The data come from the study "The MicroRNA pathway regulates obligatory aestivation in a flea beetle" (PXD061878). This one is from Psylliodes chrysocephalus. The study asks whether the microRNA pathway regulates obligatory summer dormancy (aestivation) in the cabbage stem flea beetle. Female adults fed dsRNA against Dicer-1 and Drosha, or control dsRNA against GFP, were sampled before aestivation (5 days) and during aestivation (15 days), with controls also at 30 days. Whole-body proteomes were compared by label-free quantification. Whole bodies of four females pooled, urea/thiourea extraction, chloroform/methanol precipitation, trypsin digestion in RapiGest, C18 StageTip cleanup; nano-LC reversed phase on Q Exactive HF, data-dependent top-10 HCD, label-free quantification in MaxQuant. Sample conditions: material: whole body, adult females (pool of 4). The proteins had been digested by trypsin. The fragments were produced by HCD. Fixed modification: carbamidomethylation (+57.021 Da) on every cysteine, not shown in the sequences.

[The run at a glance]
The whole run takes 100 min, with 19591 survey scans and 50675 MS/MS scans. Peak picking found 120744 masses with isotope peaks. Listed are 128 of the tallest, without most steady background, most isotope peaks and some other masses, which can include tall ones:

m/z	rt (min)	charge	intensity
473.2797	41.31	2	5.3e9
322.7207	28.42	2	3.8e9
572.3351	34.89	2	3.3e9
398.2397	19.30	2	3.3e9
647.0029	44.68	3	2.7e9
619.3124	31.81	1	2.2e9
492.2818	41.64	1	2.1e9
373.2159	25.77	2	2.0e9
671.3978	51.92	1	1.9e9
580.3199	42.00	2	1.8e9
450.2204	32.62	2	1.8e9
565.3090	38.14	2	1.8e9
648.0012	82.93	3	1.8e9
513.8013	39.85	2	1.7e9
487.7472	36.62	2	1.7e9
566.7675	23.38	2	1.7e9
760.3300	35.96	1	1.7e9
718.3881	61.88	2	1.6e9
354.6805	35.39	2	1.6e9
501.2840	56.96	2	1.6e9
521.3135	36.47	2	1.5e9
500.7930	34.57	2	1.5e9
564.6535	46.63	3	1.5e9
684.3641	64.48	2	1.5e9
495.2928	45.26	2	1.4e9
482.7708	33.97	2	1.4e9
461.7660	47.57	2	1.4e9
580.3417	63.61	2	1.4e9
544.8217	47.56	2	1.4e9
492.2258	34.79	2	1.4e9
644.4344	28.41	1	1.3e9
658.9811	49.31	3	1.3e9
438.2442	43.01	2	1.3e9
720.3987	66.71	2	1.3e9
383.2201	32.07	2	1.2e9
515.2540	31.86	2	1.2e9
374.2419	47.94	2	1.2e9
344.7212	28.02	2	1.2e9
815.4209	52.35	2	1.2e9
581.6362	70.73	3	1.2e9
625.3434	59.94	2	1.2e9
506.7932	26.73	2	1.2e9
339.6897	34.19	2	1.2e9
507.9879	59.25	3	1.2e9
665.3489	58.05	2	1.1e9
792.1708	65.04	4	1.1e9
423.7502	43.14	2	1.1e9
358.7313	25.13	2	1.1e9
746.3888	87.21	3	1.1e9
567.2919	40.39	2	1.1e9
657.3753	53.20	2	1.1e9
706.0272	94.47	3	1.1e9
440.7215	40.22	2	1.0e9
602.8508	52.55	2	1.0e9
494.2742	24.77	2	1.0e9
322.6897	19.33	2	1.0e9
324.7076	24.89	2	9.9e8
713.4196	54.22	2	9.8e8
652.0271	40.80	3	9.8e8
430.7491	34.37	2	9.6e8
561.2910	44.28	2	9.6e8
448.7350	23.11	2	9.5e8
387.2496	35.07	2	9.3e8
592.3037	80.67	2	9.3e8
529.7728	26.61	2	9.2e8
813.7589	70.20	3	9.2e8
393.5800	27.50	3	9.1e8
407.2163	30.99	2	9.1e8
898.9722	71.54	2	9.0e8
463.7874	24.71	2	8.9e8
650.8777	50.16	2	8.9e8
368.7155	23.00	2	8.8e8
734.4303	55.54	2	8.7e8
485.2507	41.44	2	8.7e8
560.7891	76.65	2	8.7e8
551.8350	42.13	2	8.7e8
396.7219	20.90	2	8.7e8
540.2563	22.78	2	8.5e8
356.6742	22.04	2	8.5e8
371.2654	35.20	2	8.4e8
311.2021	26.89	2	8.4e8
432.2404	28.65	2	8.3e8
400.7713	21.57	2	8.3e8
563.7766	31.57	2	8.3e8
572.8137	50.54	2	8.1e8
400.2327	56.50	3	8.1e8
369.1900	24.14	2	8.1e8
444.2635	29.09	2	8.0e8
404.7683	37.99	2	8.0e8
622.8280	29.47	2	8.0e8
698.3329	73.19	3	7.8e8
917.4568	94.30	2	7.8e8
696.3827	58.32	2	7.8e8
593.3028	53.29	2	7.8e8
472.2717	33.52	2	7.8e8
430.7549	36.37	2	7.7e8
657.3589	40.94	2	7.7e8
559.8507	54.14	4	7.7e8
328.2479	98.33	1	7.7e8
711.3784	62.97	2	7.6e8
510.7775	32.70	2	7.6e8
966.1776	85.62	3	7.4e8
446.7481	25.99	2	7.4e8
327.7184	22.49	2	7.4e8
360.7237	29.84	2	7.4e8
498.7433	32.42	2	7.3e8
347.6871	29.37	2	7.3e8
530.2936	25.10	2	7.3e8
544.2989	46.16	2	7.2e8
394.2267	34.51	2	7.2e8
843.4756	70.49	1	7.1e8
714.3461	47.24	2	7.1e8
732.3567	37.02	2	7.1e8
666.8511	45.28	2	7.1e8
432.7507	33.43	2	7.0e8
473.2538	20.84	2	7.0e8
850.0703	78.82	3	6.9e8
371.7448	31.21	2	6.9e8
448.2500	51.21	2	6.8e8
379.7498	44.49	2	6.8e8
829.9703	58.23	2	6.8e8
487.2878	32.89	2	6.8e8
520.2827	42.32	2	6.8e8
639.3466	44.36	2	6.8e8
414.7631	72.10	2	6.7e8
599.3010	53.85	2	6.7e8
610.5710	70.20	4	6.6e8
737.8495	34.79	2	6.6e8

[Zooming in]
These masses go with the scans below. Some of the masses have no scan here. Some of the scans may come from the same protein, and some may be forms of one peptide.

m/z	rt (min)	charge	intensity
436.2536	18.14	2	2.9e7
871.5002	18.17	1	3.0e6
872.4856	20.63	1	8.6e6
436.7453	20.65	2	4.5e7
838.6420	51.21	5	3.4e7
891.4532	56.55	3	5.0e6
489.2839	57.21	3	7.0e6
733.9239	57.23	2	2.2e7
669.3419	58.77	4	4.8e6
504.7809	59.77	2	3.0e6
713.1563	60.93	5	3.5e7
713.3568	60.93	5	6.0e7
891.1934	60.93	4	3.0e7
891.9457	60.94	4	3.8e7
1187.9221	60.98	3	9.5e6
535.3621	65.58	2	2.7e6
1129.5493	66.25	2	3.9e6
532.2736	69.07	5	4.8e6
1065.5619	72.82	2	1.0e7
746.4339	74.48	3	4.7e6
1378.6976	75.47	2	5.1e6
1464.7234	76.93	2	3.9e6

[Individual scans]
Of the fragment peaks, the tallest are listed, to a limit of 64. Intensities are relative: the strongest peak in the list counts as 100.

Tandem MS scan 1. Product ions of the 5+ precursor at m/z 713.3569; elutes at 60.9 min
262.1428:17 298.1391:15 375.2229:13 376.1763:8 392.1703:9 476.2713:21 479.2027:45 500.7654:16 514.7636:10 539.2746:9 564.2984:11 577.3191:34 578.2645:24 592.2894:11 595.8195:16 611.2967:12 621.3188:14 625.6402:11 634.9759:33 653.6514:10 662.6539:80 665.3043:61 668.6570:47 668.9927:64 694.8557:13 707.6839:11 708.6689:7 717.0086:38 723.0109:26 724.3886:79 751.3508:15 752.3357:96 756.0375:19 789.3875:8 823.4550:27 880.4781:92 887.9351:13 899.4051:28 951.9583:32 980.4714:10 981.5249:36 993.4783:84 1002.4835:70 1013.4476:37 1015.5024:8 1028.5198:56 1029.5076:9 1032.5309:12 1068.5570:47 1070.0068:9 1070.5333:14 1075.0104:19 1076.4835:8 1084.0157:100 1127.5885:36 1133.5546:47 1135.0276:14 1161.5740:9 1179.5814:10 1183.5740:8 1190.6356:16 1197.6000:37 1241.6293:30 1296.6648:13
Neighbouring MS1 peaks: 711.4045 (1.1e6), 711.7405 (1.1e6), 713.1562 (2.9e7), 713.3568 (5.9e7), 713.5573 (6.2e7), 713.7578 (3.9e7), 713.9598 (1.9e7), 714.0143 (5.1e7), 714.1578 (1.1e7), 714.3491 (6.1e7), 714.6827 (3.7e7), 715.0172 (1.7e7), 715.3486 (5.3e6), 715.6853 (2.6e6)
Match: VHNERDPTKIPWGEDGATYVVESTGVFTTIDK isolated at M+1
Estimated probability: 99%
From: Glyceraldehyde-3-phosphate dehydrogenase (PSYICH_LOCUS6819, A0A9P0CV10)
Fragment ions: 1084.0157 [b19++] | 880.4781 [y8+] | 993.4783 [b18-H2O++] | 724.3886 [y6+] | 1002.4835 [b18++] | 668.9927 [b18+++ isotope] | 1133.5546 [b20++] | 1068.5570 [y10+] | 668.6570 [b18+++] | 1197.6000 [y11+] | 981.5249 [y9+] | 577.3191 [y5+] | 634.9759 [b17+++] | 951.9583 [b17++] | 823.4550 [y7+] | 723.0109 [b19+++] | 476.2713 [y4+] | 1075.0104 [b19-H2O++] | 756.0375 [b20+++] | 262.1428 [y2+] | 595.8195 [b10++] | 1190.6356 [b10+] | 751.3508 [b6+] | 1296.6648 [y12+] | 375.2229 [y3+] | 887.9351 [b15++] | 611.2967 [b16+++] | 592.2894 [b15+++] | 1179.5814 [y11-H2O+] | 1029.5076 [b28+++] | 539.2746 [b9++] | 376.1763 [b6++]

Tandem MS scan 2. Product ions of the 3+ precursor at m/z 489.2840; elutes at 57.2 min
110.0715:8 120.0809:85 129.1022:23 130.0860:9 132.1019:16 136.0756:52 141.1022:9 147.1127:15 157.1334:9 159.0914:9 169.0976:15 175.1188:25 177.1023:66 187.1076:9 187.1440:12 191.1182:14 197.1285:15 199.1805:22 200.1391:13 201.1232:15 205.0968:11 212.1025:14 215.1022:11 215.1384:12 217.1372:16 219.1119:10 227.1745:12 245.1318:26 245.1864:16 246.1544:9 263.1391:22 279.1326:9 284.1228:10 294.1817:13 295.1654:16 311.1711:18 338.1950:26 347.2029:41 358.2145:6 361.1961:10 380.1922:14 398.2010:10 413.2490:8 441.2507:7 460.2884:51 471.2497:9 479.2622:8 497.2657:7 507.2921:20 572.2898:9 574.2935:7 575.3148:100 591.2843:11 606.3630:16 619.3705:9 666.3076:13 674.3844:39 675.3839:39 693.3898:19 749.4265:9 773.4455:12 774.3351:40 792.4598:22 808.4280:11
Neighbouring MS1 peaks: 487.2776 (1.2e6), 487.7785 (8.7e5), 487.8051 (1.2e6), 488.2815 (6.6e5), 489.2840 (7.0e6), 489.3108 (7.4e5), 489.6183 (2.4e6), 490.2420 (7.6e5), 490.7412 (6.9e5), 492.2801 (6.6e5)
Match: VPVPNVSVVDLTAR
Estimated probability: 99%
From: a variant or close relative of Glyceraldehyde-3-phosphate dehydrogenase (PSYICH_LOCUS6819, A0A9P0CV10)
Fragment ions: 575.3148 [y5+] | 460.2884 [y4+] | 347.2029 [y3+] | 675.3839 [b7-H2O+] | 674.3844 [y6+] | 175.1188 [y1+] | 792.4598 [b8+] | 507.2921 [b5+] | 693.3898 [b7+] | 311.1711 [int. VPN] | 606.3630 [b6+] | 197.1285 [b2+] | 294.1817 [int. PVP] | 773.4455 [y7+] | 398.2010 [int. PNVS] | 246.1544 [y2+]

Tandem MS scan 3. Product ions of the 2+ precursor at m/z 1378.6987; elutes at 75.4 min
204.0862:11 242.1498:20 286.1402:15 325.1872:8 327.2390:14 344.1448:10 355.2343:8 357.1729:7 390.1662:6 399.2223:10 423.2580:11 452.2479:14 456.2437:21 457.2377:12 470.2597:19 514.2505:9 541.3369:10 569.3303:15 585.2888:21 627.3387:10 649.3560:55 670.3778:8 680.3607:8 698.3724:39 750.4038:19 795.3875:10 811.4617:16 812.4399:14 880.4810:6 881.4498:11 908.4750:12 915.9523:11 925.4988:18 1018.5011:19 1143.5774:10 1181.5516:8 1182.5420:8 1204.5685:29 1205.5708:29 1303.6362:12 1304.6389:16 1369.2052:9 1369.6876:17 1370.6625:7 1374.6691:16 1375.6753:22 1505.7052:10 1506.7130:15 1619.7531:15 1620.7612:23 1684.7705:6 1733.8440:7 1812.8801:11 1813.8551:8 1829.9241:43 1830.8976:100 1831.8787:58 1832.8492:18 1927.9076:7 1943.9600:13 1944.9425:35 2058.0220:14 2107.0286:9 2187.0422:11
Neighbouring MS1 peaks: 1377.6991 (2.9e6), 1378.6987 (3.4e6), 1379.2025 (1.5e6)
Match: ALGIDVELNPIN[+0.9840]MAVGEHMTPEYLK isolated at M+1
Estimated probability: 90%
From: Glutathione S-transferase (PSYICH_LOCUS7265, A0A9P0CW63)
Fragment ions: 1830.8976 [y16+] | 649.3560 [y5+] | 698.3724 [b7+] | 1944.9425 [y17+] | 1205.5708 [y10+ isotope] | 1204.5685 [y10+] | 1620.7612 [y14+] | 1375.6753 [y12+ isotope] | 456.2437 [int. VELN] | 242.1498 [b3+] | 470.2597 [b5+] | 750.4038 [y6+] | 1018.5011 [y8+] | 925.4988 [b9+] | 1369.6876 [precursor-NH3++] | 1374.6691 [y12+] | 1304.6389 [y11+ isotope] | 811.4617 [b8+] | 286.1402 [int. GID] | 1506.7130 [y13+ isotope] | 569.3303 [b6+] | 2058.0220 [y18+] | 327.2390 [a4+] | 452.2479 [b5-H2O+] | 908.4750 [b9-NH3+] | 1303.6362 [y11+] | 2187.0422 [y19+] | 881.4498 [y7+] | 915.9523 [y16++] | 1812.8801 [y16-H2O+] | 423.2580 [y3+] | 1143.5774 [y20++] | 1505.7052 [y13+] | 344.1448 [int. DVE] | 541.3369 [a6+] | 399.2223 [int. LGID] | 2107.0286 [b20+] | 1369.2052 [precursor-H2O++] | 1813.8551 [y16-NH3+] | 680.3607 [b7-H2O+] | 355.2343 [b4+] | 670.3778 [a7+] | 325.1872 [int. LNP] | 1927.9076 [y17-NH3+] | 1733.8440 [y15+] | 390.1662 [int. PEY]

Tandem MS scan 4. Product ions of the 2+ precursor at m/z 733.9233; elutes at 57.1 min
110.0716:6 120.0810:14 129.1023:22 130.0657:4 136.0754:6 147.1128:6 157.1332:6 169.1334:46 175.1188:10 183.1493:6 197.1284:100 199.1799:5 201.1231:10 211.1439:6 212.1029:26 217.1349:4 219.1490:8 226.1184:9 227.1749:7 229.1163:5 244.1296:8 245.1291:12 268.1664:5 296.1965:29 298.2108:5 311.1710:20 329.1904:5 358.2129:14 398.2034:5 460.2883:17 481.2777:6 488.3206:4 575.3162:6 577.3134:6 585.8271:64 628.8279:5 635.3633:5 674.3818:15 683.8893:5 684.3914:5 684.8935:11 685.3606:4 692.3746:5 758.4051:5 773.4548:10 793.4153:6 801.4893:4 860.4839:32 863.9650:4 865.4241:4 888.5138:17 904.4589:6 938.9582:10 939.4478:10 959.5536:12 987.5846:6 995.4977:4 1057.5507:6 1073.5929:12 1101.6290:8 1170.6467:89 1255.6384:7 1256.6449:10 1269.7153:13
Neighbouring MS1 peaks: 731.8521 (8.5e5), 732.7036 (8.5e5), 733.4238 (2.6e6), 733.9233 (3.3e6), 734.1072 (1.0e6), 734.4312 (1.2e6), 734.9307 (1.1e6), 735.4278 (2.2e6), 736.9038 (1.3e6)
Match: VPVPNVSVVDLTAR isolated at M+1
Estimated probability: 99%
From: a variant or close relative of Glyceraldehyde-3-phosphate dehydrogenase (PSYICH_LOCUS6819, A0A9P0CV10)
Fragment ions: 197.1284 [b2+] | 1170.6467 [y11+] | 585.8271 [y11++] | 169.1334 [a2+] | 860.4839 [y8+] | 296.1965 [b3+] | 212.1029 [int. PN] | 311.1710 [int. VPN] | 460.2883 [y4+] | 674.3818 [y6+] | 1269.7153 [y12+] | 959.5536 [y9+] | 1073.5929 [y10+] | 175.1188 [y1+] | 773.4548 [y7+] | 201.1231 [int. DL-CO] | 1101.6290 [b11-H2O+] | 577.3134 [y11-NH3++] | 575.3162 [y5+] | 635.3633 [y12++] | 684.3914 [y13++ isotope] | 229.1163 [int. DL] | 398.2034 [int. PNVS] | 329.1904 [y3-H2O+] | 683.8893 [y13++]

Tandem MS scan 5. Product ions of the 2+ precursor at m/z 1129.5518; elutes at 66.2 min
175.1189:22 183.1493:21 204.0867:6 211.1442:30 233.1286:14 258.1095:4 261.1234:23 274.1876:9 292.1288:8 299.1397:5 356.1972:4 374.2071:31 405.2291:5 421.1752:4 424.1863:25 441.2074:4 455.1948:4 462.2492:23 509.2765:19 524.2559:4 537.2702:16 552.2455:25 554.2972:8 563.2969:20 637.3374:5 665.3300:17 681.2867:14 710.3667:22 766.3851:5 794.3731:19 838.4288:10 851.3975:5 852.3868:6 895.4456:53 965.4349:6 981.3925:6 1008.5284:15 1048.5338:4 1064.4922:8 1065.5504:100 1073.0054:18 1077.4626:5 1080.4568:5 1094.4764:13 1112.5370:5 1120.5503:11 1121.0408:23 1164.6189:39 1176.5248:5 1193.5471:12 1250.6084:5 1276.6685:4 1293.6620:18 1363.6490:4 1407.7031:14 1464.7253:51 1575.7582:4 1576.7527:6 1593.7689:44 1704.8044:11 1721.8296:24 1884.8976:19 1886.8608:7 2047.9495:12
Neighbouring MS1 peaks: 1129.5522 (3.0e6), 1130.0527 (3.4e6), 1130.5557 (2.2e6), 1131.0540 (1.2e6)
Match: LPYYQEGNEVGLGQFTGMVR
Estimated probability: 99%
From: Glutathione S-transferase (PSYICH_LOCUS7265, A0A9P0CW63)
Fragment ions: 1065.5504 [y10+] | 895.4456 [y8+] | 1464.7253 [y14+] | 1593.7689 [y15+] | 1164.6189 [y11+] | 374.2071 [b3+] | 211.1442 [b2+] | 424.1863 [int. PYY] | 552.2455 [int. PYYQ] | 1721.8296 [y16+] | 261.1234 [int. PY] | 1121.0408 [precursor-NH3++] | 462.2492 [y4+] | 710.3667 [y6+] | 175.1189 [y1+] | 183.1493 [a2+] | 563.2969 [y5+] | 509.2765 [a4+] | 794.3731 [b6+] | 1884.8976 [y17+] | 1293.6620 [y12+] | 1073.0054 [y19++] | 665.3300 [b5+] | 537.2702 [b4+] | 1008.5284 [y9+] | 1407.7031 [y13+] | 233.1286 [int. PY-CO] | 681.2867 [int. PYYQE] | 1094.4764 [b9+] | 2047.9495 [y18+] | 1193.5471 [b10+] | 1120.5503 [precursor-H2O++] | 1704.8044 [y16-NH3+] | 838.4288 [y7+] | 274.1876 [y2+] | 1064.4922 [y19-NH3++] | 292.1288 [int. YQ] | 1576.7527 [y15-NH3+] | 965.4349 [b8+] | 851.3975 [b7+] | 637.3374 [a5+] | 405.2291 [y3+] | 1176.5248 [b10-NH3+] | 1363.6490 [b12+] | 258.1095 [int. QE] | 356.1972 [b3-H2O+] | 455.1948 [int. YYQ] | 1048.5338 [y10-NH3+] | 1575.7582 [y15-H2O+] | 421.1752 [int. YQE]

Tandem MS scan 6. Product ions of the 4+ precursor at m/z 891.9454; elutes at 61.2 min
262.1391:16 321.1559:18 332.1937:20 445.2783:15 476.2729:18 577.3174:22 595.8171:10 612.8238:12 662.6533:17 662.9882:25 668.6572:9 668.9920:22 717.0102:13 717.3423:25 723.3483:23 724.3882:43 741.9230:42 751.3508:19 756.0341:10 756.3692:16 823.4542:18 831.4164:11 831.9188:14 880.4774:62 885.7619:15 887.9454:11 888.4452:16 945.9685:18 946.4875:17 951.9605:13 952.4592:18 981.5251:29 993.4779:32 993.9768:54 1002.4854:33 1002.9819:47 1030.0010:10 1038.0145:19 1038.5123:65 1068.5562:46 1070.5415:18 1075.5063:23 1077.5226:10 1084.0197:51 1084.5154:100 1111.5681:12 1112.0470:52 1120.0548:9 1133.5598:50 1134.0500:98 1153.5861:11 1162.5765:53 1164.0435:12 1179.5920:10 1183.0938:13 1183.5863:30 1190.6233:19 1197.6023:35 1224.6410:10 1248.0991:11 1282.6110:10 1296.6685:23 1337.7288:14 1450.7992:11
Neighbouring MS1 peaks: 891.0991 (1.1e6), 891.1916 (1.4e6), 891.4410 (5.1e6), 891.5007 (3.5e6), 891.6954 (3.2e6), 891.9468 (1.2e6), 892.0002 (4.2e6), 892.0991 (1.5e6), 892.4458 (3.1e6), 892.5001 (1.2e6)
Match: VHNERDPTKIPWGEDGATYVVESTGVFTTIDK isolated at M+3
Estimated probability: 99%
From: Glyceraldehyde-3-phosphate dehydrogenase (PSYICH_LOCUS6819, A0A9P0CV10)
Fragment ions: 1084.5154 [b19++ isotope] | 880.4774 [y8+] | 993.9768 [b18-NH3++] | 1084.0197 [b19++] | 1133.5598 [b20++] | 1002.9819 [b18++ isotope] | 1068.5562 [y10+] | 724.3882 [y6+] | 1197.6023 [y11+] | 1002.4854 [b18++] | 993.4779 [b18-H2O++] | 1183.5863 [b21++ isotope] | 981.5251 [y9+] | 1296.6685 [y12+] | 1075.5063 [b19-NH3++] | 723.3483 [a6+] | 668.9920 [b18+++ isotope] | 577.3174 [y5+] | 751.3508 [b6+] | 1190.6233 [b10+] | 823.4542 [y7+] | 476.2729 [y4+] | 952.4592 [b17++ isotope] | 756.3692 [b20+++ isotope] | 262.1391 [y2+] | 1183.0938 [b21++] | 951.9605 [b17++] | 595.8171 [b10++] | 1282.6110 [b23-NH3++] | 1179.5920 [y11-H2O+] | 756.0341 [b20+++] | 668.6572 [b18+++]

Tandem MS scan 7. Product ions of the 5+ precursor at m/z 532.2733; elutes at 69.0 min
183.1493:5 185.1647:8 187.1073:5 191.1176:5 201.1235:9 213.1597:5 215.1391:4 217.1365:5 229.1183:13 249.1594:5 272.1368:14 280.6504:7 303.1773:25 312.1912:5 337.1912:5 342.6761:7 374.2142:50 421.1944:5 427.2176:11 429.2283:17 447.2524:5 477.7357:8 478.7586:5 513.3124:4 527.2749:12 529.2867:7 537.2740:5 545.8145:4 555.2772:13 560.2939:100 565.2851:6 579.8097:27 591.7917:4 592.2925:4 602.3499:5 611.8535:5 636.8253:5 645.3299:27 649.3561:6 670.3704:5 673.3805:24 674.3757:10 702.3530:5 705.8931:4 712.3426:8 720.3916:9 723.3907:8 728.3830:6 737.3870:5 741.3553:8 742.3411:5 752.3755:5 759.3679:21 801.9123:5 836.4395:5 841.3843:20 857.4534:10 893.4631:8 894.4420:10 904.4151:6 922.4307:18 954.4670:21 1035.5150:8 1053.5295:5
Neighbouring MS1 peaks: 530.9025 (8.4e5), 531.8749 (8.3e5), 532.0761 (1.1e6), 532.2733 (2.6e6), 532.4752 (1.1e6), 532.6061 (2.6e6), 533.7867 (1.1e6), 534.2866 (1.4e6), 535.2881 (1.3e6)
Match: VVHDNFEIVEALMTTVHATTATQK isolated at M+2
Estimated probability: 99%
From: Glyceraldehyde-3-phosphate dehydrogenase (PSYICH_LOCUS6819, A0A9P0CV10)
Fragment ions: 645.3299 [y12++] | 579.8097 [y11++] | 954.4670 [b8+] | 841.3843 [b7+] | 429.2283 [y8++] | 527.2749 [b9++] | 857.4534 [y8+] | 720.3916 [y7+] | 477.7357 [b8++] | 712.3426 [b6+] | 1035.5150 [b9-H2O+] | 529.2867 [y10++] | 649.3561 [y6+] | 728.3830 [y14-H2O++] | 421.1944 [b7++] | 447.2524 [y4+] | 737.3870 [y14++] | 1053.5295 [b9+] | 801.9123 [y15++] | 478.7586 [y9++] | 636.8253 [y12-NH3++] | 591.7917 [b10++] | 592.2925 [b10++ isotope]

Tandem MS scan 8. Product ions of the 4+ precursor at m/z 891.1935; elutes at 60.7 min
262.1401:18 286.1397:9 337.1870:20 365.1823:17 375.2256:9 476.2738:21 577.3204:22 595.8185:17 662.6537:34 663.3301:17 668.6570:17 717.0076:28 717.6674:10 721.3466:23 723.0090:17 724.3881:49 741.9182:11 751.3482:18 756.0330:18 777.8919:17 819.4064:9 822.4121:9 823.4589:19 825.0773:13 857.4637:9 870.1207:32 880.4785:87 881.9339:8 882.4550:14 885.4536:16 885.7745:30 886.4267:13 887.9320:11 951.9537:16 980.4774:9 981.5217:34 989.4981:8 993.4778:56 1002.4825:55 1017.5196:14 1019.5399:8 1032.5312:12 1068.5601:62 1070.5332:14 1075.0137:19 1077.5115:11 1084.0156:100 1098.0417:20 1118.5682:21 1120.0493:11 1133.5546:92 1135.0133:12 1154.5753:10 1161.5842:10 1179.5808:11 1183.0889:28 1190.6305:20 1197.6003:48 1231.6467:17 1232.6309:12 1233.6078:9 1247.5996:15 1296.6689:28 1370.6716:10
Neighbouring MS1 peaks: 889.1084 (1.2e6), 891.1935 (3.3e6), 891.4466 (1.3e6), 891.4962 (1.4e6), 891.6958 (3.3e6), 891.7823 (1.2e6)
Match: VHNERDPTKIPWGEDGATYVVESTGVFTTIDK
Estimated probability: 99%
From: Glyceraldehyde-3-phosphate dehydrogenase (PSYICH_LOCUS6819, A0A9P0CV10)
Fragment ions: 1084.0156 [b19++] | 1133.5546 [b20++] | 880.4785 [y8+] | 1068.5601 [y10+] | 993.4778 [b18-H2O++] | 1002.4825 [b18++] | 724.3881 [y6+] | 1197.6003 [y11+] | 981.5217 [y9+] | 1183.0889 [b21++] | 1296.6689 [y12+] | 577.3204 [y5+] | 476.2738 [y4+] | 1190.6305 [b10+] | 823.4589 [y7+] | 1075.0137 [b19-H2O++] | 262.1401 [y2+] | 756.0330 [b20+++] | 751.3482 [b6+] | 668.6570 [b18+++] | 595.8185 [b10++] | 723.0090 [b19+++] | 885.4536 [y17-H2O++] | 951.9537 [b17++] | 1247.5996 [b22++] | 1179.5808 [y11-H2O+] | 887.9320 [b15++] | 375.2256 [y3+]

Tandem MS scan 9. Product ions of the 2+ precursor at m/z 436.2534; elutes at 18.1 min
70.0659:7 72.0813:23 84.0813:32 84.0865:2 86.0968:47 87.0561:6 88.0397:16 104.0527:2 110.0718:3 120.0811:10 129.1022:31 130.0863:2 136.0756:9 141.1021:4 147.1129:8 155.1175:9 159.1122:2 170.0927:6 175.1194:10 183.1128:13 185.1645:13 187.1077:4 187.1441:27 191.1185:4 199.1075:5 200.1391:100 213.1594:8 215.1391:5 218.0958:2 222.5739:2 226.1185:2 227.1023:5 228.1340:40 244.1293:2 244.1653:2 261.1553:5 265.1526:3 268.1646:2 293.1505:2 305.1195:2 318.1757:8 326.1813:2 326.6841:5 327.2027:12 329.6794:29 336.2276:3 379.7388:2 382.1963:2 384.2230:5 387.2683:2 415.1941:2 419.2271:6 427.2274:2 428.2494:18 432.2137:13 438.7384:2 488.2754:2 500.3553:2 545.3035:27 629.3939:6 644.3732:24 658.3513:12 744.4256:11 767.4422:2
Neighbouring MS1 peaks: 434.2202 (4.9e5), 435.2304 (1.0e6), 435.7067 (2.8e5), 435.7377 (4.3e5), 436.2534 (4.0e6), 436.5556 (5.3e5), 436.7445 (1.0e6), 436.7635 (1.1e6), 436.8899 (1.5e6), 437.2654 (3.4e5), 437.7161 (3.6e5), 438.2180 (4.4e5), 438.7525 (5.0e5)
Match: NLVINGNK
Estimated probability: 99%
From: Glyceraldehyde-3-phosphate dehydrogenase (PSYICH_LOCUS6819, A0A9P0CV10)
Fragment ions: 200.1391 [a2+] | 86.0968 [immonium L/I] | 228.1340 [b2+] | 84.0813 [immonium K-NH3] | 129.1022 [y1-H2O+] | 545.3035 [y5+] | 644.3732 [y6+] | 72.0813 [immonium V] | 185.1645 [int. LV-CO] | 327.2027 [b3+] | 318.1757 [y3+] | 213.1594 [int. LV] | 147.1129 [y1+] | 87.0561 [a1+] | 261.1553 [y2+] | 384.2230 [int. VING] | 130.0863 [y1-NH3+] | 244.1293 [y2-NH3+] | 415.1941 [y4-NH3+]

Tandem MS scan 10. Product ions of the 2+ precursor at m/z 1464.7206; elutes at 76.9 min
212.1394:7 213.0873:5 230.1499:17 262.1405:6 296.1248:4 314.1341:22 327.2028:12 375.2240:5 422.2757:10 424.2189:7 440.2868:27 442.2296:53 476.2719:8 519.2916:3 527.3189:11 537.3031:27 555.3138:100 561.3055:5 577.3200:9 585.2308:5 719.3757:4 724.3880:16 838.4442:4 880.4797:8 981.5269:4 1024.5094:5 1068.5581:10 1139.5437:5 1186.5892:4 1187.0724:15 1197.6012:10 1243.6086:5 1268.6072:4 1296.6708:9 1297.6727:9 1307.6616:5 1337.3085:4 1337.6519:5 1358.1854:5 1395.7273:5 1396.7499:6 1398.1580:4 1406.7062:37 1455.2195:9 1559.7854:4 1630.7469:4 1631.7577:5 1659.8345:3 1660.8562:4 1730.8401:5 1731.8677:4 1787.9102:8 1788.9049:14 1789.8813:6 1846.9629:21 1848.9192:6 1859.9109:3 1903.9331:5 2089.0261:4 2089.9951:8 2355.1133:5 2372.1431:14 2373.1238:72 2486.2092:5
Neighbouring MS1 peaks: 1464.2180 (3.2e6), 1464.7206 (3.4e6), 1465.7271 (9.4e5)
Match: DPTKIPWGEDGATYVVESTGVFTTIDK isolated at M+2
Estimated probability: 99%
From: Glyceraldehyde-3-phosphate dehydrogenase (PSYICH_LOCUS6819, A0A9P0CV10)
Fragment ions: 555.3138 [b5+] | 442.2296 [b4+] | 537.3031 [b5-H2O+] | 440.2868 [int. PTKI] | 314.1341 [b3+] | 230.1499 [int. TK] | 724.3880 [y6+] | 1788.9049 [y17+ isotope] | 2372.1431 [y22+] | 327.2028 [int. PTK] | 527.3189 [a5+] | 1068.5581 [y10+] | 1197.6012 [y11+] | 1297.6727 [y12+ isotope] | 1296.6708 [y12+] | 1455.2195 [precursor-NH3++] | 577.3200 [y5+] | 476.2719 [y4+] | 880.4797 [y8+] | 1787.9102 [y17+] | 424.2189 [b4-H2O+] | 212.1394 [int. TK-H2O] | 262.1405 [y2+] | 585.2308 [int. PWGED] | 2355.1133 [y22-NH3+] | 1139.5437 [b10+] | 1024.5094 [b9+] | 375.2240 [y3+] | 1395.7273 [y13+] | 213.0873 [b2+] | 981.5269 [y9+] | 296.1248 [b3-H2O+] | 838.4442 [b7+]

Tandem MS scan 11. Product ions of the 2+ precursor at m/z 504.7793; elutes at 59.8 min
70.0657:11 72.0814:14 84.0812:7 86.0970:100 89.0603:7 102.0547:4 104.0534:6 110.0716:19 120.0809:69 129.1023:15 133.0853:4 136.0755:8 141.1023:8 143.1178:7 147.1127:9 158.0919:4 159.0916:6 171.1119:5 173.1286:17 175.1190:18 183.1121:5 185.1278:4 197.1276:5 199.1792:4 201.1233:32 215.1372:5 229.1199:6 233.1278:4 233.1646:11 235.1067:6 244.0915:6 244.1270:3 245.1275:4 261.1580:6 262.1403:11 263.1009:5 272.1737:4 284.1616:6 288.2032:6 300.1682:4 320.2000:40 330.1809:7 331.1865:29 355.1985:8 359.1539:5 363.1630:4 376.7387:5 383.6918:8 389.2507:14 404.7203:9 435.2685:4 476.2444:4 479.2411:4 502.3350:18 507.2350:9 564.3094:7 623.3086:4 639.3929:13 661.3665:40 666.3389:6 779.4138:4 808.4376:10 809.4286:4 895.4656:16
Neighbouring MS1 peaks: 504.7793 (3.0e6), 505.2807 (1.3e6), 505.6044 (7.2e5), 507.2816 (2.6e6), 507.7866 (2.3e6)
Match: ISFPEFLR
Estimated probability: 99%
From: Neither inactivation nor afterpotential protein C (PSYICH_LOCUS14027, A0A9P0D6B5)
Fragment ions: 86.0970 [immonium L/I] | 120.0809 [immonium F] | 661.3665 [y5+] | 320.2000 [a3+] | 201.1233 [b2+] | 331.1865 [y5++] | 175.1190 [y1+] | 173.1286 [a2+] | 895.4656 [y7+] | 70.0657 [immonium P] | 233.1646 [int. FL-CO] | 808.4376 [y6+] | 404.7203 [y6++] | 330.1809 [b3-H2O+] | 564.3094 [y4+] | 261.1580 [int. FL] | 288.2032 [y2+] | 235.1067 [int. SF] | 183.1121 [b2-H2O+] | 435.2685 [y3+] | 245.1275 [int. FP] | 102.0547 [immonium E] | 158.0919 [y1-NH3+]

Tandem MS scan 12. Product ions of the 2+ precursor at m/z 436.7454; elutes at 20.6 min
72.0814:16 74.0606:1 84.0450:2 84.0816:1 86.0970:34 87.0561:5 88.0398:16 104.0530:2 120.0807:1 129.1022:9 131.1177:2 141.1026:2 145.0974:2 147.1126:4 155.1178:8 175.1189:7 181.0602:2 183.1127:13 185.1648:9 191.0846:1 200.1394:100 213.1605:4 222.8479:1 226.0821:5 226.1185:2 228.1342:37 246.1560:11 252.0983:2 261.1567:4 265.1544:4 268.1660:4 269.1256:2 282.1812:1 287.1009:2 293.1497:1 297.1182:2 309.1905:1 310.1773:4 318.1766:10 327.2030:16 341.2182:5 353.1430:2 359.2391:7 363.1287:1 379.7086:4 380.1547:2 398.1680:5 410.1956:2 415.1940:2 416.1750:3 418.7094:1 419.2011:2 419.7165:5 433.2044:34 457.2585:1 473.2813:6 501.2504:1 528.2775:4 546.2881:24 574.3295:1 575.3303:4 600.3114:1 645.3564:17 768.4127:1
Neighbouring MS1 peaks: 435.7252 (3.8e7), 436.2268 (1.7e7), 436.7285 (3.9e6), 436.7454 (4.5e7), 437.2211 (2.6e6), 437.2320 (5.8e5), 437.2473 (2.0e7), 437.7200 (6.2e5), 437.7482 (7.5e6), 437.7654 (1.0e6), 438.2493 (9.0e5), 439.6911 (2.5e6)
Relative to scan 9, this peptide measures about 0.98 Da heavier. Shared peaks include that scan's b2+, b3+, y1+, y2+ and y3+. Moved by the same mass: scan 9's y5+ to 546.2881, y6+ to 645.3564.
Match: NLVIN[+0.9840]GNK
Estimated probability: 99%
From: Glyceraldehyde-3-phosphate dehydrogenase (PSYICH_LOCUS6819, A0A9P0CV10)
Fragment ions: 200.1394 [a2+] | 228.1342 [b2+] | 433.2044 [y4+] | 86.0970 [immonium L/I] | 546.2881 [y5+] | 645.3564 [y6+] | 72.0814 [immonium V] | 327.2030 [b3+] | 318.1766 [y3+] | 185.1648 [int. LV-CO] | 129.1022 [y1-H2O+] | 87.0561 [a1+] | 147.1126 [y1+] | 261.1567 [y2+] | 213.1605 [int. LV] | 310.1773 [b3-NH3+] | 416.1750 [y4-NH3+] | 415.1940 [y4-H2O+] | 287.1009 [int. N[+0.9840]GN] | 309.1905 [b3-H2O+] | 84.0816 [immonium K-NH3]

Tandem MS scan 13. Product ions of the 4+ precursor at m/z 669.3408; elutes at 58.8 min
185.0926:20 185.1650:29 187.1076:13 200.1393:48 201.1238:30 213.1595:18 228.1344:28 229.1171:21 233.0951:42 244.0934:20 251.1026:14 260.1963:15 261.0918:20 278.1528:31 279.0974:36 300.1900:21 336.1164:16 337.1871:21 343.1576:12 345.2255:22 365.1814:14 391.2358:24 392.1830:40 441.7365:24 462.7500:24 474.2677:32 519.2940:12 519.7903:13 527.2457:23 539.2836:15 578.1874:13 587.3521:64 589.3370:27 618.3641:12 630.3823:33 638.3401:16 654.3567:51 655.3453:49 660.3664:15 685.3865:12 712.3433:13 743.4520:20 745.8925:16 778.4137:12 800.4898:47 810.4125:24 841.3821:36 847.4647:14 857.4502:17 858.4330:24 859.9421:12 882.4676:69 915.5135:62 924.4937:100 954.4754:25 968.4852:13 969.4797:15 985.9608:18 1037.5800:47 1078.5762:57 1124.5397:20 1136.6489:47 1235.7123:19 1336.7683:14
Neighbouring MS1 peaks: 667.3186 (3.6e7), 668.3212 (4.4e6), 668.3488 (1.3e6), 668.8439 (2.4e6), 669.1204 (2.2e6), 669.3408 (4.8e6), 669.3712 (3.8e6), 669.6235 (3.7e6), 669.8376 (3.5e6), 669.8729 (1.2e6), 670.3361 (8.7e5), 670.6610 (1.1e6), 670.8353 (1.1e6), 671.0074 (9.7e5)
Match: VVHDNFEIVEALM[+15.9949]TTVHATTATQ[+0.9840]K isolated at M+2
Estimated probability: 35%
Close rivals: VVHDNFEIVEALM[+15.9949]TTVHATTATQK isolated at M+3 (15%)
Deamidation and a 13C precursor both add about 1 Da.
From: Glyceraldehyde-3-phosphate dehydrogenase (PSYICH_LOCUS6819, A0A9P0CV10), if the peptide is right
Fragment ions under the best match: 841.3821 [b7+] | 954.4754 [b8+] | 810.4125 [y15++] | 858.4330 [y8+] | 745.8925 [y14++] | 712.3433 [b6+] | 859.9421 [y16++]

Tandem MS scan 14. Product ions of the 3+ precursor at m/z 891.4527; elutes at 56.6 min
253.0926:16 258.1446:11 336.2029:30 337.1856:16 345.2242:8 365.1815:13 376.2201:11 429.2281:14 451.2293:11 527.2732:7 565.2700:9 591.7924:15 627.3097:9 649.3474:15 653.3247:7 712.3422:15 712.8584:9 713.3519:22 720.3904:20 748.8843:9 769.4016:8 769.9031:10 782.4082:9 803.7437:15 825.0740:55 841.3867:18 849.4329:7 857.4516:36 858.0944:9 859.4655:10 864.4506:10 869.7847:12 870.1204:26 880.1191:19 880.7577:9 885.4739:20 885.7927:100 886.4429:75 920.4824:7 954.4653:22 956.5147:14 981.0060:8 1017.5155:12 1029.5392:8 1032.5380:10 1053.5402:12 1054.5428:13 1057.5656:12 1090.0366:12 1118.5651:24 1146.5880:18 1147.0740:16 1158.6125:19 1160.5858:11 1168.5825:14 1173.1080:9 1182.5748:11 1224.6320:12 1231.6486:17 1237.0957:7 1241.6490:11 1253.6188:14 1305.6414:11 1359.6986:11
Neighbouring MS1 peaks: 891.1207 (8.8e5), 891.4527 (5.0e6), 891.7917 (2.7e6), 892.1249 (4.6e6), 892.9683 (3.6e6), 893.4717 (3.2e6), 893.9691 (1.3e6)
Match: VVHDNFEIVEALM[+15.9949]TTVHATTATQK isolated at M+1
Estimated probability: 99%
From: Glyceraldehyde-3-phosphate dehydrogenase (PSYICH_LOCUS6819, A0A9P0CV10)
Fragment ions: 825.0740 [y22+++] | 857.4516 [y8+] | 336.2029 [b3+] | 870.1204 [precursor-CH4SO+++ isotope] | 713.3519 [b6+ isotope] | 954.4653 [b8+] | 720.3904 [y7+] | 1158.6125 [y11+] | 841.3867 [b7+] | 649.3474 [y6+] | 712.3422 [b6+] | 591.7924 [b10++] | 429.2281 [y8++] | 1253.6188 [b11+] | 1168.5825 [y21++] | 956.5147 [y9+] | 1054.5428 [b9+ isotope] | 1053.5402 [b9+] | 1057.5656 [y10+] | 869.7847 [precursor-CH4SO+++] | 258.1446 [y2-NH3+] | 451.2293 [b4+] | 376.2201 [y3+] | 1241.6490 [y12-CH4SO+] | 1305.6414 [y12+] | 1182.5748 [b10+] | 565.2700 [b5+] | 858.0944 [y23+++] | 627.3097 [b11++] | 653.3247 [y12++] | 1237.0957 [y22++] | 527.2732 [b9++]

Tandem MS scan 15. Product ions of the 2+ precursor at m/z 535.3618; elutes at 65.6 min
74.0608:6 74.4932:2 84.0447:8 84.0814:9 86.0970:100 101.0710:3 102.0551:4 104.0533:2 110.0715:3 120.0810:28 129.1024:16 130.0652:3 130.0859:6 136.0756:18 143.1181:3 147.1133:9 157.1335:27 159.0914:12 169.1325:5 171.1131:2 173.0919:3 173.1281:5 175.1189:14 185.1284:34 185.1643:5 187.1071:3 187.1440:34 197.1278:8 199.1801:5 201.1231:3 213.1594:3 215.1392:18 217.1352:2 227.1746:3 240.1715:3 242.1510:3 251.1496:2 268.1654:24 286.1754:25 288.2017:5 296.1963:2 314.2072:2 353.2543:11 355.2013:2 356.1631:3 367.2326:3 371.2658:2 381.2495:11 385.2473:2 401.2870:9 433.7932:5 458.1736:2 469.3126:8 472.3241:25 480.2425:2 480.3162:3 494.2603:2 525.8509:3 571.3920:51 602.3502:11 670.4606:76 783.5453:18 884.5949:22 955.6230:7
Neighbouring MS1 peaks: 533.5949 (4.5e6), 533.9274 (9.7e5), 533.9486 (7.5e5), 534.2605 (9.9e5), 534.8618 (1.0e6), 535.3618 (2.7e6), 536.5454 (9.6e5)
Match: LATIVVALLR isolated at M+1
Estimated probability: 99%
From: Glutathione S-transferase (PSYICH_LOCUS7265, A0A9P0CW63)
Fragment ions: 86.0970 [immonium L/I] | 670.4606 [y6+] | 571.3920 [y5+] | 185.1284 [b2+] | 187.1440 [int. TI-CO] | 157.1335 [a2+] | 472.3241 [y4+] | 286.1754 [b3+] | 268.1654 [b3-H2O+] | 884.5949 [y8+] | 783.5453 [y7+] | 215.1392 [int. TI] | 175.1189 [y1+] | 381.2495 [b4-H2O+] | 401.2870 [y3+] | 469.3126 [y9-H2O++] | 197.1278 [int. TI-H2O] | 955.6230 [y9+] | 74.0608 [immonium T] | 288.2017 [y2+] | 433.7932 [y8-H2O++] | 199.1801 [int. LL-CO] | 185.1643 [int. IV-CO] | 143.1181 [int. VA-CO] | 213.1594 [int. IV] | 480.3162 [b5-H2O+] | 525.8509 [precursor-H2O++] | 227.1746 [int. LL] | 173.0919 [int. AT] | 314.2072 [int. TIV] | 296.1963 [int. TIV-H2O] | 385.2473 [int. ATIV] | 171.1131 [int. VA]

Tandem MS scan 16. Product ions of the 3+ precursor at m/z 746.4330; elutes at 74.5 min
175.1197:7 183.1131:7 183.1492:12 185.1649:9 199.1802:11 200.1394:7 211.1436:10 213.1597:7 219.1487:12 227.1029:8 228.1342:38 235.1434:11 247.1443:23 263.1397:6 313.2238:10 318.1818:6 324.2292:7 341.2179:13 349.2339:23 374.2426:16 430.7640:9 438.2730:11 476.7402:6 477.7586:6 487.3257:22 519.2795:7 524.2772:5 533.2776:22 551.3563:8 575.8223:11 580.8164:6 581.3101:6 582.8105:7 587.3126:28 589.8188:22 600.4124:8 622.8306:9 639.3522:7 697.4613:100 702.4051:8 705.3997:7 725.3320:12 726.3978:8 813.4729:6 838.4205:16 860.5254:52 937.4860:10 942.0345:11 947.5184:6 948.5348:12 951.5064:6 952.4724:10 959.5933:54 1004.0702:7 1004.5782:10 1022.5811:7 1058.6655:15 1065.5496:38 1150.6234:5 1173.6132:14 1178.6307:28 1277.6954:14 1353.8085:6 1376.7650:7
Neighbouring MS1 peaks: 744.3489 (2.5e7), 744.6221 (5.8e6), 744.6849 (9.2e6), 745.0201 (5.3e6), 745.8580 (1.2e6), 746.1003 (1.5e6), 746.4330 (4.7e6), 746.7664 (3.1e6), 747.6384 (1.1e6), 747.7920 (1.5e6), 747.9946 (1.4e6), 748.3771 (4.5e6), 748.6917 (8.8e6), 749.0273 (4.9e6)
Match: GGLITFHGPGQLVVYPILNLK isolated at M+1
Estimated probability: 99%
From: Octanoyl-[acyl-carrier-protein]:protein N-octanoyltransferase LIPT2, mitochondrial (PSYICH_LOCUS10323, A0A9P0D309)
Fragment ions: 697.4613 [y6+] | 959.5933 [y8+] | 860.5254 [y7+] | 228.1342 [b3+] | 1065.5496 [b11+] | 1178.6307 [b12+] | 349.2339 [y6++] | 589.8188 [b12++] | 533.2776 [b11++] | 487.3257 [y4+] | 374.2426 [y3+] | 1058.6655 [y9+] | 1277.6954 [b13+] | 341.2179 [b4+] | 183.1492 [int. PI-CO] | 948.5348 [y17++] | 438.2730 [int. PILN] | 235.1434 [int. VY-CO] | 937.4860 [b10+] | 313.2238 [a4+] | 211.1436 [int. PI] | 185.1649 [int. LV-CO] | 430.7640 [y7++] | 551.3563 [int. PILNL] | 600.4124 [y5+] | 726.3978 [b7+] | 639.3522 [b13++] | 324.2292 [int. PIL] | 200.1394 [a3+] | 1376.7650 [b14+] | 213.1597 [int. LV] | 581.3101 [b12-NH3++] | 263.1397 [int. VY] | 580.8164 [b12-H2O++] | 524.2772 [b11-H2O++]

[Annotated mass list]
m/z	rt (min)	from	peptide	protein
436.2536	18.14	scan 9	NLVINGNK	Glyceraldehyde-3-phosphate dehydrogenase (A0A9P0CV10)
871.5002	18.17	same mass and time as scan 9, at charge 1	NLVINGNK	Glyceraldehyde-3-phosphate dehydrogenase (A0A9P0CV10)
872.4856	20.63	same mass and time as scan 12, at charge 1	NLVIN[+0.9840]GNK	Glyceraldehyde-3-phosphate dehydrogenase (A0A9P0CV10)
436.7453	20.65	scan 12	NLVIN[+0.9840]GNK	Glyceraldehyde-3-phosphate dehydrogenase (A0A9P0CV10)
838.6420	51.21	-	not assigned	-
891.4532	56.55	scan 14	VVHDNFEIVEALM[+15.9949]TTVHATTATQK isolated at M+1	Glyceraldehyde-3-phosphate dehydrogenase (A0A9P0CV10)
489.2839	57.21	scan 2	VPVPNVSVVDLTAR	a variant or close relative of Glyceraldehyde-3-phosphate dehydrogenase (A0A9P0CV10)
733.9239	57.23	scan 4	VPVPNVSVVDLTAR isolated at M+1	a variant or close relative of Glyceraldehyde-3-phosphate dehydrogenase (A0A9P0CV10)
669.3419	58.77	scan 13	VVHDNFEIVEALM[+15.9949]TTVHATTATQ[+0.9840]K isolated at M+2 (only a guess)	Glyceraldehyde-3-phosphate dehydrogenase (A0A9P0CV10), if the peptide is right
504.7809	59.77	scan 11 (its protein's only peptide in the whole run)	ISFPEFLR	Neither inactivation nor afterpotential protein C (A0A9P0D6B5) (rests on one peptide)
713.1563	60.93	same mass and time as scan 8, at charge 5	VHNERDPTKIPWGEDGATYVVESTGVFTTIDK	Glyceraldehyde-3-phosphate dehydrogenase (A0A9P0CV10)
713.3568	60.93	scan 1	VHNERDPTKIPWGEDGATYVVESTGVFTTIDK isolated at M+1	Glyceraldehyde-3-phosphate dehydrogenase (A0A9P0CV10)
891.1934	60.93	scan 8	VHNERDPTKIPWGEDGATYVVESTGVFTTIDK	Glyceraldehyde-3-phosphate dehydrogenase (A0A9P0CV10)
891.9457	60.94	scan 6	VHNERDPTKIPWGEDGATYVVESTGVFTTIDK isolated at M+3	Glyceraldehyde-3-phosphate dehydrogenase (A0A9P0CV10)
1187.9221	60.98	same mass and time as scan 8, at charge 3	VHNERDPTKIPWGEDGATYVVESTGVFTTIDK	Glyceraldehyde-3-phosphate dehydrogenase (A0A9P0CV10)
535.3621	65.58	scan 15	LATIVVALLR isolated at M+1	Glutathione S-transferase (A0A9P0CW63)
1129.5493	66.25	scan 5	LPYYQEGNEVGLGQFTGMVR	Glutathione S-transferase (A0A9P0CW63)
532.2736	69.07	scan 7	VVHDNFEIVEALMTTVHATTATQK isolated at M+2	Glyceraldehyde-3-phosphate dehydrogenase (A0A9P0CV10)
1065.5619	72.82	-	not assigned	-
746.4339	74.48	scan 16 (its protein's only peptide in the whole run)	GGLITFHGPGQLVVYPILNLK isolated at M+1	Octanoyl-[acyl-carrier-protein]:protein N-octanoyltransferase LIPT2, mitochondrial (A0A9P0D309) (rests on one peptide)
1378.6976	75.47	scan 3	ALGIDVELNPIN[+0.9840]MAVGEHMTPEYLK isolated at M+1	Glutathione S-transferase (A0A9P0CW63)
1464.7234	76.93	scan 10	DPTKIPWGEDGATYVVESTGVFTTIDK isolated at M+2	Glyceraldehyde-3-phosphate dehydrogenase (A0A9P0CV10)

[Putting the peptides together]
- Scans 1, 2, 4, 6, 7, 8, 9, 10, 12 and 14: 5 peptides of Glyceraldehyde-3-phosphate dehydrogenase (PSYICH_LOCUS6819, A0A9P0CV10) or of its close relatives. Scan 13 may belong here too.
- Scans 3, 5 and 15: 3 peptides of Glutathione S-transferase (PSYICH_LOCUS7265, A0A9P0CW63). These scans cover residues 23-47, 110-119 and 193-212 of its 216 residues.